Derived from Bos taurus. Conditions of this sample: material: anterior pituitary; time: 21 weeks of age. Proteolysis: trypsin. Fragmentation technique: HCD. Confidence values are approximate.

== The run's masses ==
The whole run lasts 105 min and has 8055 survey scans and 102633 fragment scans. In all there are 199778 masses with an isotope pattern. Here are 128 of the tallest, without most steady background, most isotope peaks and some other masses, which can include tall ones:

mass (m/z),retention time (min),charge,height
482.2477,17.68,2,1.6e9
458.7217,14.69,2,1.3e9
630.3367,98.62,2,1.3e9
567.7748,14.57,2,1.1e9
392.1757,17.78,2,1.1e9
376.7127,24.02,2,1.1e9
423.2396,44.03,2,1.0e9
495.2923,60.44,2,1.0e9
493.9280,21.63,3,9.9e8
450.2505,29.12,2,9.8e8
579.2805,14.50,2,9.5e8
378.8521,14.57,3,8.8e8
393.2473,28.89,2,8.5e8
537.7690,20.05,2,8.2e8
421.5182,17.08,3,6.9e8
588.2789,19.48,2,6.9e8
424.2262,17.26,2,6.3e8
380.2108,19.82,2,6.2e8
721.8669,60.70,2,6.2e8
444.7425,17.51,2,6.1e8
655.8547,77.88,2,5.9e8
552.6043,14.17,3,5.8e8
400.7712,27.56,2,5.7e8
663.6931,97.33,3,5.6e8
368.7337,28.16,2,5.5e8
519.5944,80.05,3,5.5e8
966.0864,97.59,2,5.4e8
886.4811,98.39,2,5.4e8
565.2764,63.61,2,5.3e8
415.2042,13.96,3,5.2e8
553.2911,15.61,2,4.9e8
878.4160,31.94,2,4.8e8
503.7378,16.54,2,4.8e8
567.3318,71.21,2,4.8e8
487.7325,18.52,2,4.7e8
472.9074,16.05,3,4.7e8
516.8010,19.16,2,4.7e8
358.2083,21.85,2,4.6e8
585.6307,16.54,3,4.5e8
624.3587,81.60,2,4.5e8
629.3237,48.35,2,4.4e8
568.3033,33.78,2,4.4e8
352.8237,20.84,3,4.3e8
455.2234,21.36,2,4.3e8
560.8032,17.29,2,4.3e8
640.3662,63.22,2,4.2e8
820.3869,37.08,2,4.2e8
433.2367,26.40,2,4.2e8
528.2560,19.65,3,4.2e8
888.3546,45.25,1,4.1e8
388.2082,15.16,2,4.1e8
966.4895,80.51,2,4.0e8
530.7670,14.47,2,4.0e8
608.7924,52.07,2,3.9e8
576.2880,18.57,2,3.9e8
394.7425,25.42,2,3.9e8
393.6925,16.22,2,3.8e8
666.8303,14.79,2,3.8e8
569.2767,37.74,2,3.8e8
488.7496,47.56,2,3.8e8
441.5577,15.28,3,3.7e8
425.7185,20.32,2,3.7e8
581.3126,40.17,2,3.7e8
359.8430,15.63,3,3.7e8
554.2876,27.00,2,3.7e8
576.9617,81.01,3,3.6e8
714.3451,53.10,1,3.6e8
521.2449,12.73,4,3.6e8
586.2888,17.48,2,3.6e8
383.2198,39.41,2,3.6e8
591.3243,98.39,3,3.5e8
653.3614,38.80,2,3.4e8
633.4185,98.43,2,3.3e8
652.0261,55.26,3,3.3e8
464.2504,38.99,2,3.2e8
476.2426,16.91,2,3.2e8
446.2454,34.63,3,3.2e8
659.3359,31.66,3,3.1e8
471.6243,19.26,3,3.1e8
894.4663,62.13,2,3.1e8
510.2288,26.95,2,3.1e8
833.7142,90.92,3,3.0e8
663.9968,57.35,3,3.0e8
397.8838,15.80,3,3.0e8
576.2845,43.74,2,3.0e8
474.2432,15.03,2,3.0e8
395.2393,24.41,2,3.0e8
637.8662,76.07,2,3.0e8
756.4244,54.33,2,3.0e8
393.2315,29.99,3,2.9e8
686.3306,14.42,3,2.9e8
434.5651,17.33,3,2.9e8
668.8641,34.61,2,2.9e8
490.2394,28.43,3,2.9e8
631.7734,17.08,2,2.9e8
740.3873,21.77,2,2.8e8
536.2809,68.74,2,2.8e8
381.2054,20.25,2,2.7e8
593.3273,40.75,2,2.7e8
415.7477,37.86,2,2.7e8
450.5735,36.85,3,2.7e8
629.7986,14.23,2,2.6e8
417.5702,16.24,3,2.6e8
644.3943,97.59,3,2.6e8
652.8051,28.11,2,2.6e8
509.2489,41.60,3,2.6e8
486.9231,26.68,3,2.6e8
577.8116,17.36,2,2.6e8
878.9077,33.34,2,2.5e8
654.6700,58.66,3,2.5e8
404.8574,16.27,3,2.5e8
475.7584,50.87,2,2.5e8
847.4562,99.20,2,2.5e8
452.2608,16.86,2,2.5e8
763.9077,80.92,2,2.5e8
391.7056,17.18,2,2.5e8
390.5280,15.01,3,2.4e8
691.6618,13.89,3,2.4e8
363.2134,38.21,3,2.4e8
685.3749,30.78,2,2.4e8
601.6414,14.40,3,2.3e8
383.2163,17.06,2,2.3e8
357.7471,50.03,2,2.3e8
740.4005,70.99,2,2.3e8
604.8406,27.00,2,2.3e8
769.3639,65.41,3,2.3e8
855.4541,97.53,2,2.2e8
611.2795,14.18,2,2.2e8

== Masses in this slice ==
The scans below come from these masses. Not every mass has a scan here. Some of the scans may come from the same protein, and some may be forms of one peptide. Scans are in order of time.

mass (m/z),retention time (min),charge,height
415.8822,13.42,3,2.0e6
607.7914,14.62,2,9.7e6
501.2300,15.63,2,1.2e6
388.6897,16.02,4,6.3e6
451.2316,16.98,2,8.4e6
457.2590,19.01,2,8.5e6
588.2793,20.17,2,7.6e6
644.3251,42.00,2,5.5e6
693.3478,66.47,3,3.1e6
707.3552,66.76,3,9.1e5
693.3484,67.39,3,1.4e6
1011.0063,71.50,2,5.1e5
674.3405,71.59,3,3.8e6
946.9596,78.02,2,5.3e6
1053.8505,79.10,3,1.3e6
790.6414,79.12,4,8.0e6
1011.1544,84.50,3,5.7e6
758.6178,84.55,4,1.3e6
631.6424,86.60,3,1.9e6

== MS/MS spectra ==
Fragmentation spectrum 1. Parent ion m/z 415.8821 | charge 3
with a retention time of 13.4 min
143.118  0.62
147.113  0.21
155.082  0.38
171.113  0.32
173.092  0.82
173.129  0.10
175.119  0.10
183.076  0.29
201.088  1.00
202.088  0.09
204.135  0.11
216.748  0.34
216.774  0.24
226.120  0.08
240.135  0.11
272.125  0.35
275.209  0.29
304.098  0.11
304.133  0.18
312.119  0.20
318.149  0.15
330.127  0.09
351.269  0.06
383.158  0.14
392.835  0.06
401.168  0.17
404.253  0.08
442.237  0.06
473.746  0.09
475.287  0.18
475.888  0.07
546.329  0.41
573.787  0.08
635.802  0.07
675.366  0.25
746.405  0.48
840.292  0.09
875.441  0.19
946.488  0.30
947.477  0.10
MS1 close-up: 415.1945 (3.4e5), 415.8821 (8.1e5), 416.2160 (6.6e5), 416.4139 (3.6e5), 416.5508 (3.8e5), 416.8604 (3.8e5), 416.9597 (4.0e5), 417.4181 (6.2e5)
Peak identities:
  143.118 a2
  147.113 y1
  171.113 b2
  272.125 int(AEA)
  275.209 y2
  401.168 int(AEAE)
  404.253 y3
  473.746 y9++
  475.287 y4
  546.329 y5
  573.787 y11++
  675.366 y6
  746.405 y7
  875.441 y8
  946.488 y9
Assignment: VAEAEAEAAEKK
Confidence in the match: 0.99
Source protein: Pro-opiomelanocortin (POMC, P01190)

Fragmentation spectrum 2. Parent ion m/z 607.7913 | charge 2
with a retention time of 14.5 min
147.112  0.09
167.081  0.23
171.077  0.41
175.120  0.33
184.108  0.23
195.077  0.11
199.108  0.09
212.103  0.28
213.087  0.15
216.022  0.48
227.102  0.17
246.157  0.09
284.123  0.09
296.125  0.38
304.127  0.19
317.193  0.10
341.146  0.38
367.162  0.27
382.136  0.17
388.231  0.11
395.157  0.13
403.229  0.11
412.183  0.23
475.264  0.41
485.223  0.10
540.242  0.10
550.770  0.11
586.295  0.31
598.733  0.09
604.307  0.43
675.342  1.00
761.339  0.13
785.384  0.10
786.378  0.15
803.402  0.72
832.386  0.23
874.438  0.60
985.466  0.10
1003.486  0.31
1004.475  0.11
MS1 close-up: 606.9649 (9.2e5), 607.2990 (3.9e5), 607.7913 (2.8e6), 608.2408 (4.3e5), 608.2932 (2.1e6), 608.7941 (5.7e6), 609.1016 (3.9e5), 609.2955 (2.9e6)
Peak identities:
  175.120 y1
  184.108 a2
  199.108 int(PE-CO)
  212.103 b2
  227.102 int(PE)
  246.157 y2
  317.193 y3
  341.146 b3
  388.231 y4
  412.183 b4
  475.264 y5
  540.242 b5
  550.770 y11++
  586.295 y6-H2O
  604.307 y6
  675.342 y7
  785.384 y8-H2O
  786.378 y8-NH3
  803.402 y8
  874.438 y9
  985.466 y10-H2O
  1003.486 y10
Assignment: [Carbamidomethyl]-GPEAQAESAAAR
Confidence in the match: 0.85
Source protein: Pro-opiomelanocortin (POMC, P01190)

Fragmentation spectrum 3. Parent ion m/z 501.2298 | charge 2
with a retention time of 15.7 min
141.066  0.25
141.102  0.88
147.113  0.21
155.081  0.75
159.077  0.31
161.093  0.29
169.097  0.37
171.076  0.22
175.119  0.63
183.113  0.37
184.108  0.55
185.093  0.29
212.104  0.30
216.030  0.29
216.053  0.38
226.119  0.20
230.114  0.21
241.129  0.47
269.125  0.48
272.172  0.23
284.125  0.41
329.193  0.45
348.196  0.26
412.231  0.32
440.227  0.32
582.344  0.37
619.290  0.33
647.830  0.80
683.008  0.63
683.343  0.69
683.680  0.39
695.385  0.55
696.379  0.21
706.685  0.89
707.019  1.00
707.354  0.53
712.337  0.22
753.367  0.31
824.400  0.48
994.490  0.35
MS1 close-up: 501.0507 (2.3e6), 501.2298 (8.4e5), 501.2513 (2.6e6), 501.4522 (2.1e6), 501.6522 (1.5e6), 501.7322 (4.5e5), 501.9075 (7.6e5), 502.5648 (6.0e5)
Peak identities:
  155.081 b2
  161.093 y2
  284.125 b3
Assignment: GPEAQAESAAA
Confidence in the match: 0.30
Source protein: Pro-opiomelanocortin (POMC, P01190), if the peptide is right

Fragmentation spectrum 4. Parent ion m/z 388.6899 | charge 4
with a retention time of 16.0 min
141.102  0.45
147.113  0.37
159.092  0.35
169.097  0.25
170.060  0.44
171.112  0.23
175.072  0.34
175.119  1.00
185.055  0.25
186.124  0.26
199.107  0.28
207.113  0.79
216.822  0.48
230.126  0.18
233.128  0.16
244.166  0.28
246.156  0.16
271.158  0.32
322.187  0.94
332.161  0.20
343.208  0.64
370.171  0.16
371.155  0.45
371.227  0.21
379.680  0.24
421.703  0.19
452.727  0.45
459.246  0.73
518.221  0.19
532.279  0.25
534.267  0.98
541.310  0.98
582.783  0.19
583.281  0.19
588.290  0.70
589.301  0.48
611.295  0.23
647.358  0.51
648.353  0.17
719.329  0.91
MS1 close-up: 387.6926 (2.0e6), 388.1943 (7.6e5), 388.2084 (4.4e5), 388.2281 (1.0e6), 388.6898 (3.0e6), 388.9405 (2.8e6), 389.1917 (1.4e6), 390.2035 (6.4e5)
Peak identities:
  175.119 y1
  230.126 y3++
  322.187 y2
  370.171 b4-H2O
  371.155 b4-NH3
  452.727 y6++
  459.246 y3
  582.783 y8++
  583.281 y8++ 13C
  588.290 y4
  611.295 y9++
  719.329 y5
Assignment: KDSGPYK[Carbamidomethyl]MEHFR
Confidence in the match: 0.70
Other possibilities: [Carbamidomethyl]-KDSGPYKMEHFR (0.15)
Source protein: Pro-opiomelanocortin (POMC, P01190)

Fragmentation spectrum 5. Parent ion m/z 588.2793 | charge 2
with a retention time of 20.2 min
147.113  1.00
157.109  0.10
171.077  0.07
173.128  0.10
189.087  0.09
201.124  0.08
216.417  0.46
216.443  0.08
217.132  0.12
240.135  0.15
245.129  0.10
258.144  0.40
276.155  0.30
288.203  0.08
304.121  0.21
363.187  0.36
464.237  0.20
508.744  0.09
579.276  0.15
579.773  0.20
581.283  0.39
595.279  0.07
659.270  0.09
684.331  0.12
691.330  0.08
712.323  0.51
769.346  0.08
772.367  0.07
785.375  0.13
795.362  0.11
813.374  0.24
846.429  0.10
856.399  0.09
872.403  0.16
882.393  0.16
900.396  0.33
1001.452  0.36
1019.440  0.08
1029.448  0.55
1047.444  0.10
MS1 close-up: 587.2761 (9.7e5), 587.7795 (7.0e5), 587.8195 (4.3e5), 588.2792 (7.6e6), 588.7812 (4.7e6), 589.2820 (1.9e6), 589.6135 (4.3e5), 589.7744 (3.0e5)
Peak identities:
  147.113 y1
  171.077 int(TS-H2O)
  189.087 int(TS)
  258.144 y2-H2O
  276.155 y2
  363.187 y3
  464.237 y4
  579.276 parent-H2O++
  579.773 parent-NH3++
  581.283 b5
  595.279 y5
  684.331 a6
  712.323 b6
  785.375 a7
  795.362 b7-H2O
  813.374 b7
  856.399 y8
  872.403 a8
  882.393 b8-H2O
  900.396 b8
  1001.452 y9-H2O
  1019.440 y9
  1029.448 b9
Assignment: RYGGFMTSEK
Confidence in the match: 0.99
Source protein: Pro-opiomelanocortin (POMC, P01190)

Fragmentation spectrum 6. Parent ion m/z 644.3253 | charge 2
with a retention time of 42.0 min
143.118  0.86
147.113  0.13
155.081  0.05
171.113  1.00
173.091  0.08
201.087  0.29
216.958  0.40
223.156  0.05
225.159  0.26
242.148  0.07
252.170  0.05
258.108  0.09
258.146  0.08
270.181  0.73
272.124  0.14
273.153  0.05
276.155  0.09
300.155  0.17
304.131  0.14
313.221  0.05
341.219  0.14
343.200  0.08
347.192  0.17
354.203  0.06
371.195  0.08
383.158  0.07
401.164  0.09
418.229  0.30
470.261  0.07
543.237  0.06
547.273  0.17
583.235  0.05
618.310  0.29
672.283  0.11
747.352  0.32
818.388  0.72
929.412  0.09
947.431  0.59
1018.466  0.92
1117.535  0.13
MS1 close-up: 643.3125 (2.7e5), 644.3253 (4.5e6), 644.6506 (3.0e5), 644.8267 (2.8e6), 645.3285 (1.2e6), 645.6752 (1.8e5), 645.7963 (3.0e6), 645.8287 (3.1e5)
Peak identities:
  143.118 a2
  147.113 y1
  171.113 b2
  173.091 int(AE-CO)
  201.087 int(AE)
  252.170 b3-H2O
  258.146 y2-H2O
  270.181 b3
  272.124 int(AEA)
  276.155 y2
  300.155 int(VAE)
  313.221 a4
  341.219 b4
  347.192 y3
  371.195 int(VAEA)
  401.164 int(AEAE)
  418.229 y4
  470.261 b5
  547.273 y5
  618.310 y6
  747.352 y7
  818.388 y8
  929.412 y9-H2O
  947.431 y9
  1018.466 y10
  1117.535 y11
Assignment: GLVAEAEAEAAEK
Confidence in the match: 0.99
Source protein: Pro-opiomelanocortin (POMC, P01190)

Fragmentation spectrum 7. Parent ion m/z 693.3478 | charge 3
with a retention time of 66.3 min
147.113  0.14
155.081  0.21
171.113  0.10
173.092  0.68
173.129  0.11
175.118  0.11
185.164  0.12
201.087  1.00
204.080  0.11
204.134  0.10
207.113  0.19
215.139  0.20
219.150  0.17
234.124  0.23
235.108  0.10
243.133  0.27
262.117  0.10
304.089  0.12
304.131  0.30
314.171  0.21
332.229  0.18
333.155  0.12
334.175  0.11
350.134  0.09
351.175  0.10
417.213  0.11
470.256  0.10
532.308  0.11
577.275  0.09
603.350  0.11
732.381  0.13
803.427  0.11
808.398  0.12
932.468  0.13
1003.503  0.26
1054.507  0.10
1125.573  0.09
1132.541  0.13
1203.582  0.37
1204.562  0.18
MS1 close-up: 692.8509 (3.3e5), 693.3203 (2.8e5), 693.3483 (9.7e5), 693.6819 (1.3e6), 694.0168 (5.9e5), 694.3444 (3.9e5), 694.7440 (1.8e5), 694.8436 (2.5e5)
Peak identities:
  147.113 y1
  171.113 int(GL)
  173.092 a2
  201.087 b2
  215.139 int(EL-CO)
  243.133 int(EL)
  314.171 b3
  332.229 y2
  334.175 int(YGL)
  350.134 int(EYG)
  532.308 y4
  603.350 y5
  732.381 y6
  803.427 y7
  932.468 y8
  1003.503 y9
  1132.541 y10
  1203.582 y11
Assignment: AELEYGLVAEAEAEAAEK[Carbamidomethyl]K
Confidence in the match: 0.65
Other possibilities: AELEYGLVAEAEAEAAEKK[Carbamidomethyl] (0.10)
Source protein: Pro-opiomelanocortin (POMC, P01190), if the peptide is right

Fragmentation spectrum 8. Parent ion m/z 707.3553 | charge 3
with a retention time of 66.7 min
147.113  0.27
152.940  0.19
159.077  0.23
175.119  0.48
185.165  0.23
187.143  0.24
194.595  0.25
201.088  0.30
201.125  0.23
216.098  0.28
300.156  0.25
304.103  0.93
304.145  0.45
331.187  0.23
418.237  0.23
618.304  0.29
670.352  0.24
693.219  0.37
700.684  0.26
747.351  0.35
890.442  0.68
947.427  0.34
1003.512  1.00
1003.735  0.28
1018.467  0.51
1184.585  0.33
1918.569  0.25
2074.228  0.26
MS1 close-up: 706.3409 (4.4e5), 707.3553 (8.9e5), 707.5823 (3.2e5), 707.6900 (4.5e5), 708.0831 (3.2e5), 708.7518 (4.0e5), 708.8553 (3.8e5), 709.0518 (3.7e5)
Against scan 6, the neutral mass is about 832.41 Da heavier. Shared peaks include scan 6's y1, y4, y6, y7, y9 and y10. Shifted by that mass: that scan's b2 to 1003.512 (b9 here).
Peak identities:
  147.113 y1
  300.156 int(VAE)
  418.237 y4
  618.304 y6
  670.352 b6
  747.351 y7
  890.442 b8
  947.427 y9
  1003.512 b9
  1018.467 y10
Assignment: ARAELEYGLVAEAEAEAAEK
Confidence in the match: 0.90
Source protein: Pro-opiomelanocortin (POMC, P01190)

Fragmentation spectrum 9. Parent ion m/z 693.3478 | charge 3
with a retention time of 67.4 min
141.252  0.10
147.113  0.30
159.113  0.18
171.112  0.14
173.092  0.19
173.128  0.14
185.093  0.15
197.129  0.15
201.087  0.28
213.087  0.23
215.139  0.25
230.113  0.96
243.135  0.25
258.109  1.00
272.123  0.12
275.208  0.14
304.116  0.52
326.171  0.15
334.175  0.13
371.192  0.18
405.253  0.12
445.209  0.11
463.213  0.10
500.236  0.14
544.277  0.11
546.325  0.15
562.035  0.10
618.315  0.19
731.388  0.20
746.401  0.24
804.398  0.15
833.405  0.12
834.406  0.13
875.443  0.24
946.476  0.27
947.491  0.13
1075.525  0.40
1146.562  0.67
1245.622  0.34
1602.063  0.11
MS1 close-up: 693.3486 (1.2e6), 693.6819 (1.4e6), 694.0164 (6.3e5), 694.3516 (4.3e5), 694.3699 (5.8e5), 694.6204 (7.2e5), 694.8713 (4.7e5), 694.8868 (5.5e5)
Compared with scan 1, the neutral mass is about 832.40 Da heavier. Shared peaks include scan 1's y1, y2, y5, y7, y8 and y9.
Peak identities:
  147.113 y1
  171.112 int(GL)
  173.092 int(AE-CO)
  201.087 int(AE)
  215.139 int(EL-CO)
  230.113 a2
  243.135 int(EL)
  258.109 b2
  272.123 int(AEA)
  275.208 y2
  334.175 int(YGL)
  371.192 b3
  500.236 b4
  546.325 y5
  746.401 y7
  833.405 b7
  834.406 b7 13C
  875.443 y8
  946.476 y9
  1075.525 y10
  1146.562 y11
  1245.622 y12
Assignment: [Carbamidomethyl]-AELEYGLVAEAEAEAAEKK
Confidence in the match: 0.70
Source protein: Pro-opiomelanocortin (POMC, P01190), if the peptide is right

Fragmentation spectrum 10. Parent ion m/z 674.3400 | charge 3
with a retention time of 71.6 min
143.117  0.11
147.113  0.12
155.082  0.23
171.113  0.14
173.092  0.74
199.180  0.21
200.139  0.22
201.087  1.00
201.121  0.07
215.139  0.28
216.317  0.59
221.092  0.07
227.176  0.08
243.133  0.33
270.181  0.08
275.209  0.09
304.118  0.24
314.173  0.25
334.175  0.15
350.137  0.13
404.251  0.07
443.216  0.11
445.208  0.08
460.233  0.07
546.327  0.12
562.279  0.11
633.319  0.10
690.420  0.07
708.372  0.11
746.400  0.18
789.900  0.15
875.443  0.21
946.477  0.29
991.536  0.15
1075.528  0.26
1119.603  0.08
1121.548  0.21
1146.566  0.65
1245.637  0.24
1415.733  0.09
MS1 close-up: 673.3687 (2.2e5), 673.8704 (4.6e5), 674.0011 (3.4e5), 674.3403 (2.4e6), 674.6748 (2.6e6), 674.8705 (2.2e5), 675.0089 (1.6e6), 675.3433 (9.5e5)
Relative to scan 1, this peptide measures about 775.37 Da heavier. The peaks in common include that scan's y1, y2, y3, y5 and y7. Shifted by that mass: scan 1's b2 to 946.477 (b9 here).
Peak identities:
  143.117 int(GL-CO)
  147.113 y1
  171.113 int(GL)
  173.092 a2
  201.087 b2
  215.139 int(EL-CO)
  221.092 int(YG)
  243.133 int(EL)
  270.181 int(GLV)
  275.209 y2
  314.173 b3
  334.175 int(YGL)
  350.137 int(EYG)
  404.251 y3
  443.216 b4
  546.327 y5
  708.372 y14++
  746.400 y7
  789.900 y15++
  875.443 b8
  946.477 b9
  1075.528 b10
  1146.566 b11
  1245.637 y12
  1415.733 y14
Assignment: AELEYGLVAEAEAEAAEKK
Confidence in the match: 0.99
Source protein: Pro-opiomelanocortin (POMC, P01190)

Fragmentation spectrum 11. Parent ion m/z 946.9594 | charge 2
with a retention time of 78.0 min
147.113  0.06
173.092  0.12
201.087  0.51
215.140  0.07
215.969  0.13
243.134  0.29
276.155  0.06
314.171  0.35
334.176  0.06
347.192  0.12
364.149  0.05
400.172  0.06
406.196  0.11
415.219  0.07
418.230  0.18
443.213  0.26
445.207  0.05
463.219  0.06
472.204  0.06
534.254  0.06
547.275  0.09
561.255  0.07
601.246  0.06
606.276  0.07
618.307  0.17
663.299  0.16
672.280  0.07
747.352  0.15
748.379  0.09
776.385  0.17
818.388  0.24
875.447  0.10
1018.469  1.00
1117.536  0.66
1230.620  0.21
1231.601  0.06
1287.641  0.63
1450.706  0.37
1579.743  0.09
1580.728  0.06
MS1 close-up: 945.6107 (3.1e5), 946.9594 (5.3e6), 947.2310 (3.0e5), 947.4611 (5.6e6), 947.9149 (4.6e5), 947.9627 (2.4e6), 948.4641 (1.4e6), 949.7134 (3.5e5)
Relative to scan 10, the neutral mass is about 128.09 Da lighter. Recurring here: that scan's b2, b3, b4, b8 and y1. Moved by the same mass: scan 10's y3 to 276.155 (y2 here), y5 to 418.230 (y4 here), y7 to 618.307 (y6 here), y12 to 1117.536 (y11 here), y14 to 1287.641 (y13 here).
Peak identities:
  147.113 y1
  173.092 a2
  201.087 b2
  215.140 int(EL-CO)
  243.134 int(EL)
  276.155 y2
  314.171 b3
  334.176 int(YGL)
  347.192 y3
  406.196 int(LEY)
  415.219 a4
  418.230 y4
  443.213 b4
  463.219 int(LEYG)
  547.275 y5
  606.276 b5
  618.307 y6
  663.299 b6
  747.352 y7
  776.385 b7
  818.388 y8
  875.447 b8
  1018.469 y10
  1117.536 y11
  1230.620 y12
  1287.641 y13
  1450.706 y14
  1579.743 y15
Assignment: AELEYGLVAEAEAEAAEK
Confidence in the match: 0.99
Source protein: Pro-opiomelanocortin (POMC, P01190)

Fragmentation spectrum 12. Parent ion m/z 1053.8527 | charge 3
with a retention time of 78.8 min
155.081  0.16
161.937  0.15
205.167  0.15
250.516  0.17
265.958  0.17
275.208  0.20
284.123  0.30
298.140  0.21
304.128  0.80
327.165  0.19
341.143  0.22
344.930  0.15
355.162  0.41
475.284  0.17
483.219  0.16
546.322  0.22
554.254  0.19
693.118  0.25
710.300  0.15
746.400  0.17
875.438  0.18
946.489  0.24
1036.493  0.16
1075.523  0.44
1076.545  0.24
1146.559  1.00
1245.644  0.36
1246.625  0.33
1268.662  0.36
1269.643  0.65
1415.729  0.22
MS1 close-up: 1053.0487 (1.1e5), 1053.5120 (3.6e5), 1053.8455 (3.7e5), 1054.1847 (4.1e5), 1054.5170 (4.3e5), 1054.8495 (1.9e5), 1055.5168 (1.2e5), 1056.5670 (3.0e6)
Compared with scan 10, the neutral mass is about 1138.54 Da heavier. Shared peaks include scan 10's y2, y5, y7 and y14.
Peak identities:
  155.081 b2
  275.208 y2
  284.123 b3
  298.140 int(PEA)
  327.165 a4
  355.162 b4
  475.284 y4
  483.219 b5
  546.322 y5
  554.254 b6
  746.400 y7
  875.438 y8
  946.489 y9
  1075.523 y10
  1146.559 y11
  1415.729 y14
Assignment: GPEAQAESAAARAELEYGLVAEAEAEAAEKK
Confidence in the match: 0.99
Source protein: Pro-opiomelanocortin (POMC, P01190)

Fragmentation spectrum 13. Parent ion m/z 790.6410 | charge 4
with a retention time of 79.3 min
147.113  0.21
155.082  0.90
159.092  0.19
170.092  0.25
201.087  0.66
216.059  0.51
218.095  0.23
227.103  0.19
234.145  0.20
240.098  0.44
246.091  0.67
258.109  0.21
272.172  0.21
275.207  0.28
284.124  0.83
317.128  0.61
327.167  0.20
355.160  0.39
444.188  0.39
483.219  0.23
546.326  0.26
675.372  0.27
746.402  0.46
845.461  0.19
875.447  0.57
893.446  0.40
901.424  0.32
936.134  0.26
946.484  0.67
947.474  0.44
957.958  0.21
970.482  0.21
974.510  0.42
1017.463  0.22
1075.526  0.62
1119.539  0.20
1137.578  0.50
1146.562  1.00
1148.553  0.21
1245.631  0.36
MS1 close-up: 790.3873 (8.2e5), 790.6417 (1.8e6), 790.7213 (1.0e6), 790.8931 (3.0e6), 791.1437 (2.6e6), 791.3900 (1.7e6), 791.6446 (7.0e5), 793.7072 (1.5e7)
Same neutral mass as scan 12, in a different charge state. The peaks in common include that scan's b5, y2, y5, y7, y8, y9, y10 and y11.
Peak identities:
  147.113 y1
  155.082 b2
  201.087 int(EA)
  227.103 int(PE)
  275.207 y2
  284.124 b3
  327.167 a4
  355.160 b4
  483.219 b5
  546.326 y5
  675.372 y6
  746.402 y7
  875.447 y8
  901.424 b18++
  946.484 y9
  957.958 b19++
  1075.526 y10
  1146.562 y11
  1245.631 y12
Assignment: GPEAQAESAAARAELEYGLVAEAEAEAAEKK
Confidence in the match: 0.99
Source protein: Pro-opiomelanocortin (POMC, P01190)

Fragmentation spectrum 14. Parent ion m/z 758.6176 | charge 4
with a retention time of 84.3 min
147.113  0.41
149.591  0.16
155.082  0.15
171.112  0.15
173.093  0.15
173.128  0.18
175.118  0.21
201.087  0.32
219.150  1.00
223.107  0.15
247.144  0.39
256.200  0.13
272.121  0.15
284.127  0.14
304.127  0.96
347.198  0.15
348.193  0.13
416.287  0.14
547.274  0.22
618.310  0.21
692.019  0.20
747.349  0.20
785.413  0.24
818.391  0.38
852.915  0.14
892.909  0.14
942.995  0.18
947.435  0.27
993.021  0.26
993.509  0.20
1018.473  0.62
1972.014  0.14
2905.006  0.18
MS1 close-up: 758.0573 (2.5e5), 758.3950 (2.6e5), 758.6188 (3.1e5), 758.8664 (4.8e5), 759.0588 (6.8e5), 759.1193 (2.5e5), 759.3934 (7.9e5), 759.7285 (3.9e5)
Relative to scan 13, this peptide measures about 128.09 Da lighter. Recurring here: scan 13's b2, b3 and y1. Moved by the same mass: scan 13's y6 to 547.274 (y5 here), y7 to 618.310 (y6 here), y8 to 747.349 (y7 here), y9 to 818.391 (y8 here), y10 to 947.435 (y9 here).
Peak identities:
  147.113 y1
  155.082 b2
  284.127 b3
  347.198 y3
  547.274 y5
  618.310 y6
  747.349 y7
  818.391 y8
  892.909 b18-NH3++
  947.435 y9
  1018.473 y10
Assignment: GPEAQAESAAARAELEYGLVAEAEAEAAEK
Confidence in the match: 0.90
Source protein: Pro-opiomelanocortin (POMC, P01190)

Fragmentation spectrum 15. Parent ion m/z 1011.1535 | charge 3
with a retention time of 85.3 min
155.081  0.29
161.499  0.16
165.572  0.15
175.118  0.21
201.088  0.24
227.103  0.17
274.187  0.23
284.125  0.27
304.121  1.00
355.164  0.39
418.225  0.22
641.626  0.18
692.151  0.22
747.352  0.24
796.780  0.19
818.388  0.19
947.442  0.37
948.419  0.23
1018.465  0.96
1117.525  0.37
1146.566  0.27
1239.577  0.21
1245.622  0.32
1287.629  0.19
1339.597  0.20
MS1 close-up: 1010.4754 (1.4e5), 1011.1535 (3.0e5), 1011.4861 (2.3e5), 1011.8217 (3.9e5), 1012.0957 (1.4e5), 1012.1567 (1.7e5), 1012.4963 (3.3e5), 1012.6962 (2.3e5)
The same neutral mass as scan 14, in a different charge state. Recurring here: that scan's b2, b3, y7, y8, y9 and y10.
Peak identities:
  155.081 b2
  201.088 int(EA)
  227.103 int(PE)
  284.125 b3
  355.164 b4
  418.225 y4
  747.352 y7
  818.388 y8
  947.442 y9
  1018.465 y10
  1117.525 y11
  1287.629 y13
  1339.597 b14
Assignment: GPEAQAESAAARAELEYGLVAEAEAEAAEK
Confidence in the match: 0.90
Source protein: Pro-opiomelanocortin (POMC, P01190)

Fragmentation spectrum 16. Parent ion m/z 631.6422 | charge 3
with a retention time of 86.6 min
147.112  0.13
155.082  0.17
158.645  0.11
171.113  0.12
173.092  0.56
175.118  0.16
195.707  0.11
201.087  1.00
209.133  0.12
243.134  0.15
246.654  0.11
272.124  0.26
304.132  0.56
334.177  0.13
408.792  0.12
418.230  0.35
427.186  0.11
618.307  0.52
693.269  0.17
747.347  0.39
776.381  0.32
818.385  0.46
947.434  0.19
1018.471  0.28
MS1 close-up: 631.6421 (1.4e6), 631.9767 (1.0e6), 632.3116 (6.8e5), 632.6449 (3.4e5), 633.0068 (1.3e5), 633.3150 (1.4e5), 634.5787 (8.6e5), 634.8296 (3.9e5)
Same neutral mass as scan 11, in a different charge state, but 9 min later. The peaks in common include that scan's b2, b7, y1, y4, y6, y7, y8 and y10.
Peak identities:
  147.112 y1
  171.113 int(GL)
  173.092 a2
  201.087 b2
  243.134 int(EL)
  272.124 int(AEA)
  334.177 int(YGL)
  418.230 y4
  618.307 y6
  747.347 y7
  776.381 b7
  818.385 y8
  947.434 y9
  1018.471 y10
Assignment: AELEYGLVAEAEAEAAEK
Confidence in the match: 0.99
Source protein: Pro-opiomelanocortin (POMC, P01190)

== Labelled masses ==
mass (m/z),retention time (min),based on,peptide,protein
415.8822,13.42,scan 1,VAEAEAEAAEKK,POMC
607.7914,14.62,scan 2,[Carbamidomethyl]-GPEAQAESAAAR,POMC
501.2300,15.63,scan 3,GPEAQAESAAA (only a guess),"POMC, if the peptide is right"
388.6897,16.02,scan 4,KDSGPYK[Carbamidomethyl]MEHFR (site uncertain),POMC
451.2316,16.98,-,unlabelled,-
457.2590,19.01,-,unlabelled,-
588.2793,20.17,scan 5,RYGGFMTSEK,POMC
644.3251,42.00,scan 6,GLVAEAEAEAAEK,POMC
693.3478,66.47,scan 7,AELEYGLVAEAEAEAAEK[Carbamidomethyl]K (uncertain),"POMC, if the peptide is right"
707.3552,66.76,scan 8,ARAELEYGLVAEAEAEAAEK,POMC
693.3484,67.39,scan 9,[Carbamidomethyl]-AELEYGLVAEAEAEAAEKK (uncertain),"POMC, if the peptide is right"
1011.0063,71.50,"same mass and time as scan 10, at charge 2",AELEYGLVAEAEAEAAEKK,POMC
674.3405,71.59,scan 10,AELEYGLVAEAEAEAAEKK,POMC
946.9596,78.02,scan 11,AELEYGLVAEAEAEAAEK,POMC
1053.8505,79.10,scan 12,GPEAQAESAAARAELEYGLVAEAEAEAAEKK,POMC
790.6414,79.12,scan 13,GPEAQAESAAARAELEYGLVAEAEAEAAEKK,POMC
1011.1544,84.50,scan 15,GPEAQAESAAARAELEYGLVAEAEAEAAEK,POMC
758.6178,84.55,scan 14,GPEAQAESAAARAELEYGLVAEAEAEAAEK,POMC
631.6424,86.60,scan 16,AELEYGLVAEAEAEAAEK,POMC

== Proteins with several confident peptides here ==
- Scans 1, 2, 4, 5, 6, 8, 10, 11, 12, 13, 14, 15 and 16: 10 peptides of Pro-opiomelanocortin (POMC, P01190). These scans cover residues 184-225 and 234-243 of its 265 residues. Scans 3, 7 and 9 may belong here too.